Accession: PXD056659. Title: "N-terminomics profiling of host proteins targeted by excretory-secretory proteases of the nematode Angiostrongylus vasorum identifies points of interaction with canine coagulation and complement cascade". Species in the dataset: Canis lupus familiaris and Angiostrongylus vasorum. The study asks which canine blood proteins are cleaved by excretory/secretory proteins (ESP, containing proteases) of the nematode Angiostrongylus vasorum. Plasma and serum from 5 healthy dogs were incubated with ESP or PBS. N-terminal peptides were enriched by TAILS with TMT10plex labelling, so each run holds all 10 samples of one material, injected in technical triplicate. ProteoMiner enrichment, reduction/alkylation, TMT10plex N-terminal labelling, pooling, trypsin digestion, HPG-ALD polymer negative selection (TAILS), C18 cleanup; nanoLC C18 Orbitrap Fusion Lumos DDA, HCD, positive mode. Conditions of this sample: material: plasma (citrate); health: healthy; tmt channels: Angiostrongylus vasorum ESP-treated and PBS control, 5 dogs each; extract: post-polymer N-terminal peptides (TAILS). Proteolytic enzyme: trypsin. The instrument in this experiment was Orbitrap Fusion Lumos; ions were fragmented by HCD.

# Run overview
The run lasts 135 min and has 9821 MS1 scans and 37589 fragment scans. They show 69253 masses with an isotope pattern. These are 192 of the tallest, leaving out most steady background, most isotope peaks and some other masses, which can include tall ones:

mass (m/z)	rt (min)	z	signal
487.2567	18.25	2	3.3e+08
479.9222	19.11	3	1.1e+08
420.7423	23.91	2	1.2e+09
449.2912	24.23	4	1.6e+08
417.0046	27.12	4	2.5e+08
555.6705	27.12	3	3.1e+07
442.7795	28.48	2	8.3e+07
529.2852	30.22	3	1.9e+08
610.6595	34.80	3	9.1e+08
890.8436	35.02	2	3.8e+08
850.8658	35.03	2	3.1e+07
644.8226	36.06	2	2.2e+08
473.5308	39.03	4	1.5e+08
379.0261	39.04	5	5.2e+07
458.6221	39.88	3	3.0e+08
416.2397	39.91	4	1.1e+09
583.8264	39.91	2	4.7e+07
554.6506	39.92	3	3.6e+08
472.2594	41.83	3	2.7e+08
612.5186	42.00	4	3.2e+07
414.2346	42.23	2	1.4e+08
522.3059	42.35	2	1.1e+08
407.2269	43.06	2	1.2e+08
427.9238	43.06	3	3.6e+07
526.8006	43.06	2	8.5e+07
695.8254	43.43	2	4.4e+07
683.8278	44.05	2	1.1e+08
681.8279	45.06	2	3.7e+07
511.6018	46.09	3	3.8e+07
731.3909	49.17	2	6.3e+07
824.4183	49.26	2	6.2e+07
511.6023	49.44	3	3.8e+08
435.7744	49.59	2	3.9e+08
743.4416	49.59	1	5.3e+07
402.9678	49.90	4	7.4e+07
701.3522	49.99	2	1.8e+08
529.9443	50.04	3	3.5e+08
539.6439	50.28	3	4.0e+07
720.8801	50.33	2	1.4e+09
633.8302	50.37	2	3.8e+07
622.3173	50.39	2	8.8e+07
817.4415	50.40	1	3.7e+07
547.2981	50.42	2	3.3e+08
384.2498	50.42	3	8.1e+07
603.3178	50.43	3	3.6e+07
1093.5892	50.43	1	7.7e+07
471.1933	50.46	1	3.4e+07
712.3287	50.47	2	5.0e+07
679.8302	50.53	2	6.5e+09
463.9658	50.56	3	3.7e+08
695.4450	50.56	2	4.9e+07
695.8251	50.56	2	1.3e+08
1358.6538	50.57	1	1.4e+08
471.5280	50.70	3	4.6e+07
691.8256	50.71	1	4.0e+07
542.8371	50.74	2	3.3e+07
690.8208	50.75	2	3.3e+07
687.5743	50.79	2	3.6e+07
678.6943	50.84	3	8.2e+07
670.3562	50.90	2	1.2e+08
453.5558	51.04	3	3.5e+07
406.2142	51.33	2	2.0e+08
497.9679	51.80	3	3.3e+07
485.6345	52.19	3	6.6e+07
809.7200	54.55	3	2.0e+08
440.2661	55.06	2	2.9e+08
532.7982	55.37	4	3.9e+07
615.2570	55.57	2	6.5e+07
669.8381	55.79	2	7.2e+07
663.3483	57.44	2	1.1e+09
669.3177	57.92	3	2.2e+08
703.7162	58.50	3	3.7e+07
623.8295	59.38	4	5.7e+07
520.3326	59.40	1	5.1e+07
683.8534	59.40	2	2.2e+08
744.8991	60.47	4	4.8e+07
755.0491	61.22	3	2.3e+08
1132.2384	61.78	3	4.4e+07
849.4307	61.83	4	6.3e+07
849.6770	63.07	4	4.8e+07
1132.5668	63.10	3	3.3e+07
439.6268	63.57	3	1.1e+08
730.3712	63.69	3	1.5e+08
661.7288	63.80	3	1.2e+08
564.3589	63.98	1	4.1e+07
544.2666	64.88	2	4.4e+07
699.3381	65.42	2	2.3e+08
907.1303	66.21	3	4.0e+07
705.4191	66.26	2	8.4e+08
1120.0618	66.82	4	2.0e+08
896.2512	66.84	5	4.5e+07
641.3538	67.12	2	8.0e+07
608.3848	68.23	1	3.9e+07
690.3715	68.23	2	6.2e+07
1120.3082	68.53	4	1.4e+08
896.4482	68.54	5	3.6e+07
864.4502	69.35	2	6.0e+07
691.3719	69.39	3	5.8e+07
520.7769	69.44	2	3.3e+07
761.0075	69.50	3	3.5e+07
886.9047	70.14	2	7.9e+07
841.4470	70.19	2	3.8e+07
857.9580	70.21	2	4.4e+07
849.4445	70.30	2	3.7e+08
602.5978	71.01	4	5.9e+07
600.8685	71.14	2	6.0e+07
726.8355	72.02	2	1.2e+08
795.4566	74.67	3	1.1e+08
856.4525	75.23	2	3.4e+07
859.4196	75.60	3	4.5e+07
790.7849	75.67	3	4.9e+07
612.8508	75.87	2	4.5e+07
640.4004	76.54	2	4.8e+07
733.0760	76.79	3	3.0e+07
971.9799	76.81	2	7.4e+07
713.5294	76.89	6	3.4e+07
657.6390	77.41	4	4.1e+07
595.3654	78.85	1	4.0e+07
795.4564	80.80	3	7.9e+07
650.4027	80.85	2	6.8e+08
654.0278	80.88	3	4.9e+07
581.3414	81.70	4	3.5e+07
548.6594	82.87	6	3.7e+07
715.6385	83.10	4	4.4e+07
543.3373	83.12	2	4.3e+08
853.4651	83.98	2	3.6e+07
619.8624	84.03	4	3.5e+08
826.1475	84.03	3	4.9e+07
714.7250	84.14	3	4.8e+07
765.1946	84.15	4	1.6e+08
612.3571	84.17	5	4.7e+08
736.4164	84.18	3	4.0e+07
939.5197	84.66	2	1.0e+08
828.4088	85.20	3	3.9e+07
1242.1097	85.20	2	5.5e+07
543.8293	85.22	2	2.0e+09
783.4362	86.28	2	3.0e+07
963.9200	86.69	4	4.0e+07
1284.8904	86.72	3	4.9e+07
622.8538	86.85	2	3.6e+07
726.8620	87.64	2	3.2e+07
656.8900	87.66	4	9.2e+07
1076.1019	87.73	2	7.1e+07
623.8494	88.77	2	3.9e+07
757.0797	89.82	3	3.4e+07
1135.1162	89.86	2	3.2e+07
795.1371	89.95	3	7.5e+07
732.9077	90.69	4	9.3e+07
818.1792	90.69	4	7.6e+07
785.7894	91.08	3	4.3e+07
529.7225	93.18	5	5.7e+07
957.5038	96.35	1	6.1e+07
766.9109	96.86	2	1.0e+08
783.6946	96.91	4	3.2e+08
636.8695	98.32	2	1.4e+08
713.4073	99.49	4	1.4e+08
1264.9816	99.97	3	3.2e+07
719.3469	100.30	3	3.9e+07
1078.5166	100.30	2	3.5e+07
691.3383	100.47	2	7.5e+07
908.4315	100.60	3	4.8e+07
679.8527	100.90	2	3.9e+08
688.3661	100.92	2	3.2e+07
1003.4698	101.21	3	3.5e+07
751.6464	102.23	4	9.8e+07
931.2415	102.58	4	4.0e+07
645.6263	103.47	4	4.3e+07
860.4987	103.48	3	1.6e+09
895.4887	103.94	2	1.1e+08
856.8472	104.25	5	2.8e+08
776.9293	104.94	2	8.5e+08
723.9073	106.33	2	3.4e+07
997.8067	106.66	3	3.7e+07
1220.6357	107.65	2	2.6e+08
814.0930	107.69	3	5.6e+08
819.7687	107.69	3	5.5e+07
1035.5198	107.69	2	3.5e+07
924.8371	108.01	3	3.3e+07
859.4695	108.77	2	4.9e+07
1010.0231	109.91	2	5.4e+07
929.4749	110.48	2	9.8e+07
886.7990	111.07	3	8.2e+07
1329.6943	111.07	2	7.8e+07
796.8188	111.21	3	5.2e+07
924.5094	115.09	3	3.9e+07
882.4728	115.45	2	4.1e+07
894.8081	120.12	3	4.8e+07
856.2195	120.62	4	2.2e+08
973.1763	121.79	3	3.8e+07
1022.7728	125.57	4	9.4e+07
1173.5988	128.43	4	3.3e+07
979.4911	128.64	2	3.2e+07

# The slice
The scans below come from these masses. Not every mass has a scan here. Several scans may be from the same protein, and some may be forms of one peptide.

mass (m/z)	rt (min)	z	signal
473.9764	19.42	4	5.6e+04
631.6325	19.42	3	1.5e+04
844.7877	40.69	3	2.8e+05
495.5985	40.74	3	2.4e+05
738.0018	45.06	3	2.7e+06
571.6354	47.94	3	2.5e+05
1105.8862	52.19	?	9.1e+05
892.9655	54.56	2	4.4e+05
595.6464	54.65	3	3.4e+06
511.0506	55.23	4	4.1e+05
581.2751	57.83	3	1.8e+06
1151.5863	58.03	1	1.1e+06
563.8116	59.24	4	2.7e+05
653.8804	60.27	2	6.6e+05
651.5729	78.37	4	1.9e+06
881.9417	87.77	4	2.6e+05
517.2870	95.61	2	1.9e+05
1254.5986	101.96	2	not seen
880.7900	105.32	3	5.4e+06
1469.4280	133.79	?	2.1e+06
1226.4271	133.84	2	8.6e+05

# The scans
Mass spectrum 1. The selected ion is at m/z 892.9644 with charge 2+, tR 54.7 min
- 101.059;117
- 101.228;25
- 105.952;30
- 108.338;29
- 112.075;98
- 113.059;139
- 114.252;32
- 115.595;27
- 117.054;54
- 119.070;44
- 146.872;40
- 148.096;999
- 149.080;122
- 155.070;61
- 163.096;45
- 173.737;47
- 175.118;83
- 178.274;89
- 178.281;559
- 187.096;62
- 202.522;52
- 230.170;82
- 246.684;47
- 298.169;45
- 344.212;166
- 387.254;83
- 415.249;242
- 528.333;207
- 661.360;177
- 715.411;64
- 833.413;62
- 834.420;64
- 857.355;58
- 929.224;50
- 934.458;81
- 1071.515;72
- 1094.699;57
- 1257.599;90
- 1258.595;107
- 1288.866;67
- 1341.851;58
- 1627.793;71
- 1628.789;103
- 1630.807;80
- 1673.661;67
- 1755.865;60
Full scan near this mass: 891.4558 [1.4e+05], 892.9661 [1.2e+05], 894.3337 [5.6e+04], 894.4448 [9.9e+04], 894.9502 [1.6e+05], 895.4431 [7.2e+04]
Matched peaks: 175.12 (y1), 230.17 (cleaved tag), 344.21 (b1), 387.25 (a2), 415.25 (b2), 528.33 (b3), 661.36 (y6), 833.41 (y8), 834.42 (y8 isotope), 934.46 (y9), 1071.52 (y10), 1257.60 (y11), 1258.60 (y11 isotope)
Peptide call: (+229.16)-NALWHTGDTASQVR
Certainty: secure
Protein: Cartilage oligomeric matrix protein (COMP, A0A8C0TII3, Canis lupus)

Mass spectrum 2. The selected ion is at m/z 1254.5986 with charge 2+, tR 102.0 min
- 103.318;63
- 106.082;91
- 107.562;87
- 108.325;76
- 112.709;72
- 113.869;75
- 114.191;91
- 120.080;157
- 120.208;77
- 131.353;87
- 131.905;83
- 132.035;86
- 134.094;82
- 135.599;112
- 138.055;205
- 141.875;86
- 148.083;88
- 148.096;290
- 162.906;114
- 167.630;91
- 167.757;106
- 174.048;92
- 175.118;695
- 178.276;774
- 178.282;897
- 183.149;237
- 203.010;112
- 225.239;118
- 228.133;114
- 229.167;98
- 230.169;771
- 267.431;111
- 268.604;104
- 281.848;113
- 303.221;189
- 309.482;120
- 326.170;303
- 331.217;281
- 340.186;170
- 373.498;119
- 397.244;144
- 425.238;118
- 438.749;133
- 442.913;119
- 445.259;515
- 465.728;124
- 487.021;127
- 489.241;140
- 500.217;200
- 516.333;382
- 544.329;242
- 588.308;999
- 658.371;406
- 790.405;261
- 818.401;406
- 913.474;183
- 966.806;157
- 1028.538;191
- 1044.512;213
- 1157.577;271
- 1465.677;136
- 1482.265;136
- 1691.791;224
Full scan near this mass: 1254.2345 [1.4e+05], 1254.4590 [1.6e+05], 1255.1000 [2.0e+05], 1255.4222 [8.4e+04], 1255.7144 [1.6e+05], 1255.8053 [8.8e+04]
Matched peaks: 120.08 (imm F), 175.12 (y1), 230.17 (cleaved tag), 303.22 (a1), 326.17 (internal PLD), 331.22 (b1), 340.19 (internal PIE), 425.24 (internal PLDV), 445.26 (b2), 489.24 (y4), 500.22 (internal C(+57.02)PIE), 516.33 (a3), 544.33 (b3), 588.31 (y5), 658.37 (b4), 790.41 (a5), 818.40 (b5), 913.47 (y8), 1028.54 (b7), 1044.51 (y9), 1157.58 (b8)
Peptide call: (+229.16)-TNVNC(+57.02)PIEC(+57.02)FMPLDVQADR
Certainty: secure
Protein: Fibronectin (FN1, Q28275, Canis lupus)

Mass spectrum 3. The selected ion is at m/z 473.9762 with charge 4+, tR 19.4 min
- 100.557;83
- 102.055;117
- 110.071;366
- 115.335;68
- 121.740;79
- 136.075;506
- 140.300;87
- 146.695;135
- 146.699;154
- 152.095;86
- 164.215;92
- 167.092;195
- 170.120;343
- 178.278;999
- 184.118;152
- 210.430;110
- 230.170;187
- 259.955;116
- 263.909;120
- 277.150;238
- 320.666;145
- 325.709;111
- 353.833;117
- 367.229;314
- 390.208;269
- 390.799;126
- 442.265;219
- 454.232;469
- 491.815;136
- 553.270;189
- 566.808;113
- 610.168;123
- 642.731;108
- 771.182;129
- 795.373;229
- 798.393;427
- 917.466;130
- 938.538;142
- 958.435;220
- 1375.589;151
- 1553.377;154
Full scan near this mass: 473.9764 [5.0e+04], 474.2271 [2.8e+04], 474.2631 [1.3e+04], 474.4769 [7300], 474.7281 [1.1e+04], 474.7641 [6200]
Matched peaks: 102.06 (imm E), 110.07 (imm H), 136.08 (imm Y), 152.10 (y2 2+), 184.12 (b1 2+), 230.17 (cleaved tag), 277.15 (b3 2+), 320.67 (b4 2+), 367.23 (b1), 390.21 (y3), 553.27 (y4), 795.37 (y6), 798.39 (b6), 958.44 (y7)
Peptide call: (+229.16)-HEGSTGHYNQYSQR
Certainty: secure
Protein: Fibronectin (FN1, Q28275, Canis lupus)

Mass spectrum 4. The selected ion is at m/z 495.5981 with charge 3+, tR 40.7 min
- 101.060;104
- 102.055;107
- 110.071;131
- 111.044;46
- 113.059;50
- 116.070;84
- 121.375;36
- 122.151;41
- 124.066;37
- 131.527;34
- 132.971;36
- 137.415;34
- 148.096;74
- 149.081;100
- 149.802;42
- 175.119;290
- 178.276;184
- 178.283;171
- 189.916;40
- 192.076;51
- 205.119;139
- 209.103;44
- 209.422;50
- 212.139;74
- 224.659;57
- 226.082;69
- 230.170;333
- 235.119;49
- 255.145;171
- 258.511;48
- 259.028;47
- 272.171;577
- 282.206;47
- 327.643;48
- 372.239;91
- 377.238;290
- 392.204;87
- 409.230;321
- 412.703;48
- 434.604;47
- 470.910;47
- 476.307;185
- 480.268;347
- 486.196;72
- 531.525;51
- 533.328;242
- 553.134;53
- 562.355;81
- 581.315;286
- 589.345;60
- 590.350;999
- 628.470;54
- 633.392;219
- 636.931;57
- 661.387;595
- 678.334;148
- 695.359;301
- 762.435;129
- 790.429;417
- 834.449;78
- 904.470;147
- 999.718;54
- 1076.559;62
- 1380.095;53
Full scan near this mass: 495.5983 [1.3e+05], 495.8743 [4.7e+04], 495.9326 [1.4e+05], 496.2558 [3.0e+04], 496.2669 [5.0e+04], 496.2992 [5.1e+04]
Matched peaks: 102.06 (imm E), 110.07 (imm H), 175.12 (y1), 205.12 (y3 2+), 209.10 (internal AH), 230.17 (cleaved tag), 235.12 (internal HP), 255.15 (y2-NH3), 272.17 (y2), 377.24 (b1), 392.20 (y3-NH3), 409.23 (y3), 412.70 (y7 2+), 476.31 (b2), 480.27 (y4), 533.33 (b3), 562.36 (a4), 581.32 (y5), 590.35 (b4), 633.39 (a5), 661.39 (b5), 678.33 (y6-NH3), 695.36 (y6), 762.44 (a6), 790.43 (b6), 904.47 (b7), 1076.56 (b9)
Peptide call: (+229.16)-FVGGAENTAHPR
Certainty: secure
Protein: Insulin like growth factor binding protein 5 (IGFBP5, A0A8C0P225, Canis lupus)

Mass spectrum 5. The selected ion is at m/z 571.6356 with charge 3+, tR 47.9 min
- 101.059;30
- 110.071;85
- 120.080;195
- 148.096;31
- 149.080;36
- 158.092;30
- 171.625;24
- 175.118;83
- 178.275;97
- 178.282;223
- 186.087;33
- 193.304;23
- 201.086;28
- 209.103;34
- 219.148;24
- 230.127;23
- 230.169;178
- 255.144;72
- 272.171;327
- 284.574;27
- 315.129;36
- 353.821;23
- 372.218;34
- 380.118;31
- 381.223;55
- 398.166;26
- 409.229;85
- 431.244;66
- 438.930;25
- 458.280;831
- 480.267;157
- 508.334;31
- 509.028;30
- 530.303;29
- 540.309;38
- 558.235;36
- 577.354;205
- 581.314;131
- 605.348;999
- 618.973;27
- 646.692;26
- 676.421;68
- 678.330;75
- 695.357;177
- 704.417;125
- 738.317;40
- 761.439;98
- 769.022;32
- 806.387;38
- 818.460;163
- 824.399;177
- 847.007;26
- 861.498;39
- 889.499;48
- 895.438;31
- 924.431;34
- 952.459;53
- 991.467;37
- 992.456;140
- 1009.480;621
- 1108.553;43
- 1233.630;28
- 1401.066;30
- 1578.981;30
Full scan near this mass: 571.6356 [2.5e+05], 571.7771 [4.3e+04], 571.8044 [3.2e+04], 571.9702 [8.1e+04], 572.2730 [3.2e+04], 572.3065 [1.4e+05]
Against scan 4, this peptide measures about 228.11 Da heavier. The peaks in common include that scan's y1, y2, y3, y4, y5 and y6. Moved by the same mass: scan 4's b1 to 605.35 (b2 here), b2 to 704.42 (b3 here), b3 to 761.44 (b4 here), b4 to 818.46 (b5 here), b5 to 889.50 (b6 here).
Matched peaks: 110.07 (imm H), 120.08 (imm F), 158.09 (y1-NH3), 175.12 (y1), 186.09 (internal GGA), 201.09 (internal AE), 209.10 (internal AH), 230.17 (cleaved tag), 255.14 (y2-NH3), 272.17 (y2), 315.13 (internal AEN), 372.22 (b4-H2O 2+), 381.22 (b4 2+), 409.23 (y3), 458.28 (b1), 480.27 (y4), 577.35 (a2), 581.31 (y5), 605.35 (b2), 676.42 (a3), 678.33 (y6-NH3), 695.36 (y6), 704.42 (b3), 761.44 (b4), 806.39 (y7-H2O), 818.46 (b5), 824.40 (y7), 861.50 (a6), 889.50 (b6), 895.44 (y8), 952.46 (y9), 991.47 (y10-H2O), 992.46 (y10-NH3), 1009.48 (y10), 1108.55 (y11), 1233.63 (b9)
Peptide call: (+229.16)-K(+100.02)FVGGAENTAHPR
Certainty: probable
Protein: Insulin like growth factor binding protein 5 (IGFBP5, A0A8C0P225, Canis lupus)

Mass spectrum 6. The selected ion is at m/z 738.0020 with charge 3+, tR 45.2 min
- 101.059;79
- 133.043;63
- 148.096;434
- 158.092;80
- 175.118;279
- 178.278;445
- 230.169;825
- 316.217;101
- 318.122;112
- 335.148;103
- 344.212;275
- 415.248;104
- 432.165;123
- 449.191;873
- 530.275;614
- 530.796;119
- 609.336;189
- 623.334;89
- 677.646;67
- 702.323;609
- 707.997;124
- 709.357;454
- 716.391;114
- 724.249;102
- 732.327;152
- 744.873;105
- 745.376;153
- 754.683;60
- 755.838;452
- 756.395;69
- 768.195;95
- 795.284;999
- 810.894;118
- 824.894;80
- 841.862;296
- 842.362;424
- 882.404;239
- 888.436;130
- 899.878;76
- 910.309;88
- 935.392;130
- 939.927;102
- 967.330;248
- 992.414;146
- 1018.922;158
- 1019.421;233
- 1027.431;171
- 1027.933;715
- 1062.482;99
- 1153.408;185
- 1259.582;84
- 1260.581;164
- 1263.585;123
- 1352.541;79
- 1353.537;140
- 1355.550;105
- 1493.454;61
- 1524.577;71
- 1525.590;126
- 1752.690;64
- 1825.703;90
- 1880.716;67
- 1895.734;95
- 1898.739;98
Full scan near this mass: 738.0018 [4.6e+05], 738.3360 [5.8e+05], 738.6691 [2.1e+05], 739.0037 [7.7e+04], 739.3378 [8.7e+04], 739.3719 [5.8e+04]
Matched peaks: 133.04 (imm C(cam)), 158.09 (y1-NH3), 175.12 (y1), 230.17 (cleaved tag), 316.22 (a1), 318.12 (y2-NH3), 335.15 (y2), 344.21 (b1), 415.25 (b2), 432.17 (y3-NH3), 449.19 (y3), 530.28 (b3), 623.33 (b7 2+), 702.32 (b5), 709.36 (b9 2+), 716.39 (internal GDK(+229.16)W), 724.25 (y5), 732.33 (p-NH3 3+), 744.87 (b10 2+), 745.38 (b10 2+ isotope), 755.84 (y10 2+), 795.28 (y6), 824.89 (b11 2+), 841.86 (y12 2+), 842.36 (y12 2+ isotope), 882.40 (b12 2+), 910.31 (y7), 967.33 (y8), 1153.41 (y9)
Peptide call: (+229.16)-NADGDK(+229.16)WGDAC(+57.02)DNC(+57.02)R
Certainty: secure
Protein: Cartilage oligomeric matrix protein (COMP, A0A8C0TII3, Canis lupus)

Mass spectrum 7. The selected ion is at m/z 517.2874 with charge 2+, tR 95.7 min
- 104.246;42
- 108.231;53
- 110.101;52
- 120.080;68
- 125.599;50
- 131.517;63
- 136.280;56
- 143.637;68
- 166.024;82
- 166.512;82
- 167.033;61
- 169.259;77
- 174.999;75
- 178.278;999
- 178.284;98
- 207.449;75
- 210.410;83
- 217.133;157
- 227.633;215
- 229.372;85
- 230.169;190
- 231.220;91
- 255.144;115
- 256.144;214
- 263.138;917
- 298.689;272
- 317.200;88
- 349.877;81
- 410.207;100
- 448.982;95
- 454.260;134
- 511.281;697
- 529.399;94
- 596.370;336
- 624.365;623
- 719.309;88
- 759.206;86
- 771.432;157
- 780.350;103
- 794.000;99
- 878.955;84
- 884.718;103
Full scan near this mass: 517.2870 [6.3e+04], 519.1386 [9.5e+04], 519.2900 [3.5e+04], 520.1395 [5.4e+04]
Matched peaks: 120.08 (imm F), 230.17 (cleaved tag), 263.14 (y2), 317.20 (b1), 410.21 (y3), 454.26 (b2), 511.28 (b3), 596.37 (a4), 624.37 (b4), 771.43 (b5)
Peptide call: (+229.16)-SHGIFPF
Certainty: probable
Protein: Oncoprotein-induced transcript 3 protein (OIT3, A0A8C0MWQ0, Canis lupus)

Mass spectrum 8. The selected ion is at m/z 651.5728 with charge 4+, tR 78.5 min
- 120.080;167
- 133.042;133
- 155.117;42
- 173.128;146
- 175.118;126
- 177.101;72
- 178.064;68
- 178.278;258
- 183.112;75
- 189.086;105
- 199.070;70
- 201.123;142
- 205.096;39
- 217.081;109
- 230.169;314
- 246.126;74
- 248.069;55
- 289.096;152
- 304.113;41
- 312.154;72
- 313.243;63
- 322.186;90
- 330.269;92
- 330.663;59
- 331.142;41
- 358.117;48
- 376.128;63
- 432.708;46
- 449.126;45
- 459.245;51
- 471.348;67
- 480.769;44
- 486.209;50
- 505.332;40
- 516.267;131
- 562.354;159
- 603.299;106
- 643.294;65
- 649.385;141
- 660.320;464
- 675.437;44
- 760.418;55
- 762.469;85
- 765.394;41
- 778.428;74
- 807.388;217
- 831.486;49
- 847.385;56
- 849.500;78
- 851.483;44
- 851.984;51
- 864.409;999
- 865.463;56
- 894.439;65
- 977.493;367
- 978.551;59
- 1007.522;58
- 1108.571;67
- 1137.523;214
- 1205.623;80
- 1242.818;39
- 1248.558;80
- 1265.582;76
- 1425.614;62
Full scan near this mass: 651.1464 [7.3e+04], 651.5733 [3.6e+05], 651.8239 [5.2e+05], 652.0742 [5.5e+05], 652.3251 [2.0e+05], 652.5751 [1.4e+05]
Matched peaks: 120.08 (imm F), 133.04 (imm C(cam)), 173.13 (a2), 175.12 (y1), 177.10 (internal GF-CO), 183.11 (b2-H2O), 189.09 (internal SE-CO), 199.07 (internal SE-H2O), 201.12 (b2), 205.10 (internal GF), 217.08 (internal SE), 230.17 (cleaved tag), 248.07 (internal SC(+57.02)), 289.10 (internal C(+57.02)Q), 304.11 (internal SES), 312.15 (b3-H2O), 322.19 (y2), 330.66 (y6 2+), 331.14 (internal C(+57.02)LG), 358.12 (internal SC(+57.02)Q-H2O), 376.13 (internal SC(+57.02)Q), 432.71 (y8 2+), 449.13 (internal C(+57.02)QC(+57.02)), 459.25 (y3), 471.35 (internal K(+229.16)L), 480.77 (b7-H2O 2+), 505.33 (internal FK(+229.16)), 516.27 (y4), 562.35 (internal GFK(+229.16)), 603.30 (y5), 643.29 (y6-NH3), 649.39 (internal SGFK(+229.16)), 660.32 (y6), 675.44 (internal GFK(+229.16)L), 807.39 (y7), 847.39 (y8-NH3), 864.41 (y8), 977.49 (y9), 978.55 (b7), 1137.52 (y10), 1248.56 (y11-NH3), 1265.58 (y11), 1425.61 (y12)
Peptide call: LSESGFK(+229.16)LSC(+57.02)QC(+57.02)LGFGSGHFR
Certainty: secure
Protein: Fibronectin (FN1, Q28275, Canis lupus)

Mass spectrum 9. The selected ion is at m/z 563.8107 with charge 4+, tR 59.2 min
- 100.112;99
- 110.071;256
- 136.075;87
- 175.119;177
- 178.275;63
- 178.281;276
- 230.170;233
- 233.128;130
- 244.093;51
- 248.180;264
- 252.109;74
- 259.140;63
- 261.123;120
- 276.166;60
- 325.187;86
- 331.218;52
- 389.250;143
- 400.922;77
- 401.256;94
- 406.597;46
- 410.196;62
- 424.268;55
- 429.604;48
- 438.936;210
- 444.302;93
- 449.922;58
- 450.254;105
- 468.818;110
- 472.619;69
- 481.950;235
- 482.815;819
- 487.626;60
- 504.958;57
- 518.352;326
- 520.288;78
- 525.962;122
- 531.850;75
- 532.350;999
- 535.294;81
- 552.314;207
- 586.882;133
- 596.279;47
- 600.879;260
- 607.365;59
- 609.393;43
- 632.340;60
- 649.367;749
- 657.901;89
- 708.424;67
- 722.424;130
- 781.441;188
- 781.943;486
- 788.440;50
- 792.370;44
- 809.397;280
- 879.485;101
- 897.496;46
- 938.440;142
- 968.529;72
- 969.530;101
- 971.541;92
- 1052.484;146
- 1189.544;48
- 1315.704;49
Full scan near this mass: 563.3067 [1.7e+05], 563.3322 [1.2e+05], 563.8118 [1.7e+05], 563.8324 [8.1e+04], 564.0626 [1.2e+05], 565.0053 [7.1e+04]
Matched peaks: 110.07 (imm H), 136.08 (imm Y), 175.12 (y1), 230.17 (cleaved tag), 233.13 (internal PY-CO), 244.09 (internal NE), 252.11 (internal HN), 259.14 (y2-NH3), 261.12 (internal PY), 276.17 (y2), 325.19 (y5 2+), 331.22 (b1), 389.25 (y3), 400.92 (b6 3+), 401.26 (b6 3+ isotope), 438.94 (b7 3+), 444.30 (b2), 481.95 (b8 3+), 482.82 (b4 2+), 532.35 (b5 2+), 535.29 (b9 3+), 552.31 (y4), 600.88 (b6 2+), 607.37 (b3), 632.34 (y5-NH3), 649.37 (y5), 657.90 (b7 2+), 722.42 (b8 2+), 792.37 (y6-NH3), 809.40 (y6), 938.44 (y7), 1052.48 (y8), 1189.54 (y9)
Peptide call: (+229.16)-TLYK(+229.16)VHNEC(+57.02)PYITR
Certainty: secure
Protein: Carboxypeptidase N catalytic chain (A0A8C0T756, Canis lupus)

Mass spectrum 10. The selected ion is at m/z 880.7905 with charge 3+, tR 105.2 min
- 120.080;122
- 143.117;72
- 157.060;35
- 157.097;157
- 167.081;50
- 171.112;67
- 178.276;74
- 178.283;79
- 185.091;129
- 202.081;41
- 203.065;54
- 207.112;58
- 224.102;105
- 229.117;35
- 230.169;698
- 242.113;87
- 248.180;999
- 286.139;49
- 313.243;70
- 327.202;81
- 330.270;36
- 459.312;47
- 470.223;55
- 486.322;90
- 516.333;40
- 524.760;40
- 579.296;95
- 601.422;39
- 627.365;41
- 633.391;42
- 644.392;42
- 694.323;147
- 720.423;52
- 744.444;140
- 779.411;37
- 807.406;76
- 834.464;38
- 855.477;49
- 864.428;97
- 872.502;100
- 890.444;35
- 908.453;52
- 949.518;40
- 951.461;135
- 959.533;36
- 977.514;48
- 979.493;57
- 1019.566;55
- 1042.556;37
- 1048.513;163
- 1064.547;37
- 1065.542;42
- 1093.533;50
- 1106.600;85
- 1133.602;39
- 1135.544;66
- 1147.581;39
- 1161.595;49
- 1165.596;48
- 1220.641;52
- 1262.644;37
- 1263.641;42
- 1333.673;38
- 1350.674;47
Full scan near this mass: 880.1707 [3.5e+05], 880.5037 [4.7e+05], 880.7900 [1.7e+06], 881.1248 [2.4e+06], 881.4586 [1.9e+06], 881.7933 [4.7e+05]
Matched peaks: 230.17 (cleaved tag), 890.44 (b15 2+), 1106.60 (b9), 1161.60 (y19-H2O 2+)
Peptide call: (+229.16)-AIQAAHDAVAQEGQC(+57.02)RVDDK(+229.16)
Certainty: uncertain
Next best: (+229.16)-PDRQTVM(+15.99)FSATFPRAMEALAR, outside chance
The evidence is split between these peptides.
Protein: Ubiquitin carboxyl-terminal hydrolase (A0A8C0LW50, Canis lupus), if the peptide is right

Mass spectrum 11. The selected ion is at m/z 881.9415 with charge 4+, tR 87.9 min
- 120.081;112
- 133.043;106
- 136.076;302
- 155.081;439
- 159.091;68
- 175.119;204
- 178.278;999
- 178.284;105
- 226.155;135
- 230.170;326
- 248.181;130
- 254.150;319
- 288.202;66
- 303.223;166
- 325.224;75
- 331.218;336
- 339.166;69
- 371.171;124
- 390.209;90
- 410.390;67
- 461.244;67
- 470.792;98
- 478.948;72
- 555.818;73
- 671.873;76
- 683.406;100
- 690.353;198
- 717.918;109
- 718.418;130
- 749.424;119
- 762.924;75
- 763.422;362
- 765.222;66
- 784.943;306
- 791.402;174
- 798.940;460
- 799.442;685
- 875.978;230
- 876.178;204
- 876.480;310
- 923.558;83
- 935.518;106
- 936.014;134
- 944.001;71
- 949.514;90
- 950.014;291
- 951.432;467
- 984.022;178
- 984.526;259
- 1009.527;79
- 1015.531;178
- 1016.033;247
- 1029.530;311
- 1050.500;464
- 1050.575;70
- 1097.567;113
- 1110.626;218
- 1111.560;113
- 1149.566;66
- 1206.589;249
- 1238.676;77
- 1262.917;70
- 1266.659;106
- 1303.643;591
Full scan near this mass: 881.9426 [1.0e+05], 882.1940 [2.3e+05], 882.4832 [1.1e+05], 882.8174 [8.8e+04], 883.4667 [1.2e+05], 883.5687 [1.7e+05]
Matched peaks: 120.08 (imm F), 133.04 (imm C(cam)), 136.08 (imm Y), 155.08 (internal PG), 175.12 (y1), 230.17 (cleaved tag), 254.15 (internal PGV), 303.22 (a1), 331.22 (b1), 390.21 (y4), 461.24 (y5), 470.79 (b7 2+), 683.41 (b11 2+), 690.35 (y7), 763.42 (b12 2+), 791.40 (y8), 798.94 (b13 2+), 799.44 (b13 2+ isotope), 875.98 (b15 2+), 876.48 (b15 2+ isotope), 923.56 (b7-NH3), 949.51 (b16 2+), 950.01 (b16 2+ isotope), 951.43 (y9), 1029.53 (b17 2+), 1050.50 (y10), 1149.57 (y11), 1206.59 (y12), 1303.64 (y13)
Peptide call: (+229.16)-TPGLSVRPLSQC(+57.02)APGFC(+57.02)YPGVVC(+57.02)TQTASGAR isolated at M+1
Certainty: secure
Protein: Cartilage oligomeric matrix protein (COMP, A0A8C0TII3, Canis lupus)

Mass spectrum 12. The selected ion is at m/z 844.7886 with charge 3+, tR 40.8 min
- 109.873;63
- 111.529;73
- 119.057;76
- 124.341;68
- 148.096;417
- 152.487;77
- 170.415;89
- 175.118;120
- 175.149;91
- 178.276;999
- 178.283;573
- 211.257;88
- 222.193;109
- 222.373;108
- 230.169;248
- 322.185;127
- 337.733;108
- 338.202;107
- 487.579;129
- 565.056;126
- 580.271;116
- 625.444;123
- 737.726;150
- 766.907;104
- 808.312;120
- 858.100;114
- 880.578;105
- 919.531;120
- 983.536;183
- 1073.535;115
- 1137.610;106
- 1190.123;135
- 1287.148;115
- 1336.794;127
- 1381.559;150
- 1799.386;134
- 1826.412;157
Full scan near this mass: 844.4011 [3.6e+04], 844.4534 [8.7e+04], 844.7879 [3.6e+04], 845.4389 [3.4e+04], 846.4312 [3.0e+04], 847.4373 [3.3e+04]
Matched peaks: none
Peptide call: no peptide assigned

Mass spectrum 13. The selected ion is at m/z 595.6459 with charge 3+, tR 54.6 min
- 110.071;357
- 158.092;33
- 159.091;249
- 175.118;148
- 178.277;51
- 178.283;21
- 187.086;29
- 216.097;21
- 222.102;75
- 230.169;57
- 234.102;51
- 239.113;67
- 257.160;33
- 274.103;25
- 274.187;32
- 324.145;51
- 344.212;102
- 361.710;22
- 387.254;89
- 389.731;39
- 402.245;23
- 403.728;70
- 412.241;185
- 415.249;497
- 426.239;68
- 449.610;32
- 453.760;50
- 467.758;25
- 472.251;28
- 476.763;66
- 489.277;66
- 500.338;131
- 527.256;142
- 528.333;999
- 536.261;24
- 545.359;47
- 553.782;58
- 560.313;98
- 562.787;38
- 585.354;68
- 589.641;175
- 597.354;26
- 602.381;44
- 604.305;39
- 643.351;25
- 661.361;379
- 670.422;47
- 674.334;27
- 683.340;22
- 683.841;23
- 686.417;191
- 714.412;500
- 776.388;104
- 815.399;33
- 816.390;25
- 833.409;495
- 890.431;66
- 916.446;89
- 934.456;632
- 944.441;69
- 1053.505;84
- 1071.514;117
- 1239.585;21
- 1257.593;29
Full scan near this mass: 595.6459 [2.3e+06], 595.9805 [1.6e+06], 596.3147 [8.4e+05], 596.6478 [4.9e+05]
Same neutral mass as scan 1, at another charge and at about the same time. Recurring here: that scan's b2, b3, y1, y6, y8, y9, y10 and y11.
Matched peaks: 110.07 (imm H), 158.09 (y1-NH3), 159.09 (imm W), 175.12 (y1), 216.10 (internal SQ), 230.17 (cleaved tag), 239.11 (internal HT), 257.16 (y2-NH3), 274.10 (internal TGD), 274.19 (y2), 324.15 (internal WH), 344.21 (b1), 387.25 (a2), 402.25 (y3), 415.25 (b2), 426.24 (b5 2+), 467.76 (b6-H2O 2+), 472.25 (y4-NH3), 476.76 (b6 2+), 489.28 (y4), 500.34 (a3), 527.26 (y10-H2O 2+), 528.33 (b3), 536.26 (y10 2+), 553.78 (b8-H2O 2+), 560.31 (y5), 562.79 (b8 2+), 589.64 (p-H2O 3+), 604.31 (b9-H2O 2+), 643.35 (y6-H2O), 661.36 (y6), 683.34 (b11-H2O 2+), 683.84 (b11-H2O 2+ isotope), 686.42 (a4), 714.41 (b4), 776.39 (y7), 815.40 (y8-H2O), 816.39 (y8-NH3), 833.41 (y8), 916.45 (y9-H2O), 934.46 (y9), 1053.51 (y10-H2O), 1071.51 (y10), 1239.59 (y11-H2O), 1257.59 (y11)
Peptide call: (+229.16)-NALWHTGDTASQVR
Certainty: secure
Protein: Cartilage oligomeric matrix protein (COMP, A0A8C0TII3, Canis lupus)

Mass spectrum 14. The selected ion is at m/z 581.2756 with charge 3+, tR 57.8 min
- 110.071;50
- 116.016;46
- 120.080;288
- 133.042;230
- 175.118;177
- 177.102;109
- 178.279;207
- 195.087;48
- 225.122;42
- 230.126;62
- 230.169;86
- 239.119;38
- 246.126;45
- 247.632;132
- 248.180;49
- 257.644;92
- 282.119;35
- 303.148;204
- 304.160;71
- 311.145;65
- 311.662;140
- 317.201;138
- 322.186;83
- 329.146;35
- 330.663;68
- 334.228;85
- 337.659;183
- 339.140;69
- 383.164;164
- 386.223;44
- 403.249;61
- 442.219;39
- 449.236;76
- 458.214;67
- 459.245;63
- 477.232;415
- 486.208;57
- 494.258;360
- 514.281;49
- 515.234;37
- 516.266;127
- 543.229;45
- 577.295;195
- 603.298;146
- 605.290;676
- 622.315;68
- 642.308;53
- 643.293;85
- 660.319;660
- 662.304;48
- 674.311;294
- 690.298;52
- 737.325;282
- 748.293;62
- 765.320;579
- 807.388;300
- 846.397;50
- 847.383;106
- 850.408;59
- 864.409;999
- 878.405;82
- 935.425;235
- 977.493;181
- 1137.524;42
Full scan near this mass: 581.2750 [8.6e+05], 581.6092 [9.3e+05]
Compared with scan 8, the neutral mass is about 861.46 Da lighter. Shared peaks include scan 8's y4, y5, y6, y6 2+, y7, y8, y9 and y10.
Matched peaks: 110.07 (imm H), 120.08 (imm F), 133.04 (imm C(cam)), 175.12 (y1), 195.09 (internal GH), 230.13 (y3 2+), 230.17 (cleaved tag), 282.12 (internal SGH), 317.20 (b1), 322.19 (y2), 330.66 (y6 2+), 339.14 (internal GSGH), 442.22 (y3-NH3), 449.24 (a2), 459.25 (y3), 477.23 (b2), 516.27 (y4), 577.30 (a3), 603.30 (y5), 605.29 (b3), 642.31 (y6-H2O), 643.29 (y6-NH3), 660.32 (y6), 737.33 (a4), 748.29 (b4-NH3), 765.32 (b4), 807.39 (y7), 846.40 (y8-H2O), 847.38 (y8-NH3), 850.41 (a5), 864.41 (y8), 878.41 (b5), 935.43 (b6), 977.49 (y9), 1137.52 (y10)
Peptide call: (+229.16)-SC(+57.02)QC(+57.02)LGFGSGHFR
Certainty: secure
Protein: Fibronectin (FN1, Q28275, Canis lupus)

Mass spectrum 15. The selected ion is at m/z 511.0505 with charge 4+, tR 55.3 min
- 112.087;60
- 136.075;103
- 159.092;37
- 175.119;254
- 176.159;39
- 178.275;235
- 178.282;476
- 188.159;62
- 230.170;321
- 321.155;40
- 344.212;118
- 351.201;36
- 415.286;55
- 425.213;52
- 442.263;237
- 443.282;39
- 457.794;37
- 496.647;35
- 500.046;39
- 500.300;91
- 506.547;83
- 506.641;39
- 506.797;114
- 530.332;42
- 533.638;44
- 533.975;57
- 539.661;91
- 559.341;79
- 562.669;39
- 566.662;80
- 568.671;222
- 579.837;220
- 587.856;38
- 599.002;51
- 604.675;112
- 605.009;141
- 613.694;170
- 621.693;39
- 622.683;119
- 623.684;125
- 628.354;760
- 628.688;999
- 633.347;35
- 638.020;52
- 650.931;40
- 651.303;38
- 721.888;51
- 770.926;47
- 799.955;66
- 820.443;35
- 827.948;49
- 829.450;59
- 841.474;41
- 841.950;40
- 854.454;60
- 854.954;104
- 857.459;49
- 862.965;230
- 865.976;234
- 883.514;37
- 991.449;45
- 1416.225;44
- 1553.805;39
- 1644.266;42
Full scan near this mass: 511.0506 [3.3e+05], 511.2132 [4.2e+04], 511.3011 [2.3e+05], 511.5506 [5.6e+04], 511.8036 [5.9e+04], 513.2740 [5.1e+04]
Matched peaks: 112.09 (imm R-NH3), 136.08 (imm Y), 159.09 (imm W), 175.12 (y1), 230.17 (cleaved tag), 321.16 (y2-NH3), 344.21 (b1), 415.29 (a2), 425.21 (y3), 442.26 (y5 2+), 443.28 (b2), 500.30 (b3), 506.55 (p-H2O 4+), 506.80 (p-NH3 4+), 533.64 (y9 3+), 533.98 (y9 3+ isotope), 539.66 (b8 3+), 566.66 (y10 3+), 568.67 (b9 3+), 579.84 (b6 2+), 799.96 (y9 2+), 883.51 (y5)
Peptide call: (+229.16)-NVGWK(+229.16)DK(+229.16)TSYR
Certainty: secure
Protein: Cartilage oligomeric matrix protein (COMP, A0A8C0TII3, Canis lupus)

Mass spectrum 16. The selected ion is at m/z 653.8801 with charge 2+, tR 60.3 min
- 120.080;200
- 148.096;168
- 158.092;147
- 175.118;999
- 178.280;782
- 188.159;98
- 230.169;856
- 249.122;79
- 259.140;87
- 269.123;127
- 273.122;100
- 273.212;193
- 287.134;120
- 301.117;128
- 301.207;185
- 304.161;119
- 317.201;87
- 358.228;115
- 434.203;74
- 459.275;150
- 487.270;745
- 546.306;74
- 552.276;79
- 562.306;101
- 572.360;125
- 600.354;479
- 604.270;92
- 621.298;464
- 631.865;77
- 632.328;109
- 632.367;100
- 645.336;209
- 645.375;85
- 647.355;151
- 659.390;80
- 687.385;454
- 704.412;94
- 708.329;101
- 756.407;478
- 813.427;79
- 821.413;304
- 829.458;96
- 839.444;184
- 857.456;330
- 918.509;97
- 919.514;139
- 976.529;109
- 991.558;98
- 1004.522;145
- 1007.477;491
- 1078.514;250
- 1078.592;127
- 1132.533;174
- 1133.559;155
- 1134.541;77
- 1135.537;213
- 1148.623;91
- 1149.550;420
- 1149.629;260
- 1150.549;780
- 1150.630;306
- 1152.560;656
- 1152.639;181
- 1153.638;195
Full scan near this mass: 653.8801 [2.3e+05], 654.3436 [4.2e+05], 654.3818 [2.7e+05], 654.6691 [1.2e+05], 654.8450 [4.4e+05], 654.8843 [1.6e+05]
Matched peaks: 158.09 (y1-NH3), 175.12 (y1), 230.17 (cleaved tag), 259.14 (y2-NH3), 317.20 (b1), 487.27 (y10-NH3 2+), 546.31 (b4), 647.36 (b5), 918.51 (b8), 919.51 (y9)
Peptide call: (+229.16)-SASATLTGLTR
Certainty: secure
Protein: Fibronectin (FN1, Q28275, Canis lupus)

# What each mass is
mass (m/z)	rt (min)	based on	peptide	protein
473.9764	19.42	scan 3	(+229.16)-HEGSTGHYNQYSQR	FN1
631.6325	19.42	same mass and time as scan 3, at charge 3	(+229.16)-HEGSTGHYNQYSQR	FN1
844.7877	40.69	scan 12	no label	-
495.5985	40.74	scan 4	(+229.16)-FVGGAENTAHPR	IGFBP5
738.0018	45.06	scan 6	(+229.16)-NADGDK(+229.16)WGDAC(+57.02)DNC(+57.02)R	COMP
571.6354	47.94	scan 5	(+229.16)-K(+100.02)FVGGAENTAHPR	IGFBP5
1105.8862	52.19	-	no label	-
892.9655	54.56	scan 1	(+229.16)-NALWHTGDTASQVR	COMP
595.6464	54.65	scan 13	(+229.16)-NALWHTGDTASQVR	COMP
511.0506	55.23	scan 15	(+229.16)-NVGWK(+229.16)DK(+229.16)TSYR	COMP
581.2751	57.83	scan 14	(+229.16)-SC(+57.02)QC(+57.02)LGFGSGHFR	FN1
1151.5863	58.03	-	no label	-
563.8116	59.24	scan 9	(+229.16)-TLYK(+229.16)VHNEC(+57.02)PYITR	Carboxypeptidase N catalytic chain (A0A8C0T756)
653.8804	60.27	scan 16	(+229.16)-SASATLTGLTR	FN1
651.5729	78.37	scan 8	LSESGFK(+229.16)LSC(+57.02)QC(+57.02)LGFGSGHFR	FN1
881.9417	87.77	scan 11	(+229.16)-TPGLSVRPLSQC(+57.02)APGFC(+57.02)YPGVVC(+57.02)TQTASGAR isolated at M+1	COMP
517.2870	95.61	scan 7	(+229.16)-SHGIFPF	OIT3
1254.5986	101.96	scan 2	(+229.16)-TNVNC(+57.02)PIEC(+57.02)FMPLDVQADR	FN1
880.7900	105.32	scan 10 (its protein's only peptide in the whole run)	(+229.16)-AIQAAHDAVAQEGQC(+57.02)RVDDK(+229.16) (only a guess)	Ubiquitin carboxyl-terminal hydrolase (A0A8C0LW50), if the peptide is right (rests on one peptide)
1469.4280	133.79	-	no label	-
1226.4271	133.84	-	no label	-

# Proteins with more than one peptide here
- Scans 1, 6, 11, 13 and 15: 4 peptides of Cartilage oligomeric matrix protein (COMP, A0A8C0TII3, Canis lupus). These scans cover residues 79-109, 337-351, 651-664 and 672-682 of its 850 residues.
- Scans 2, 3, 8, 14 and 16: 5 peptides of Fibronectin (FN1, Q28275, Canis lupus). These scans cover residues 1988-1998, 2047-2067, 2165-2178 and 2185-2203 of its 2208 residues.
- Scans 4 and 5: 2 peptides of Insulin like growth factor binding protein 5 (IGFBP5, A0A8C0P225, Canis lupus). These scans cover residues 179-191 of its 287 residues.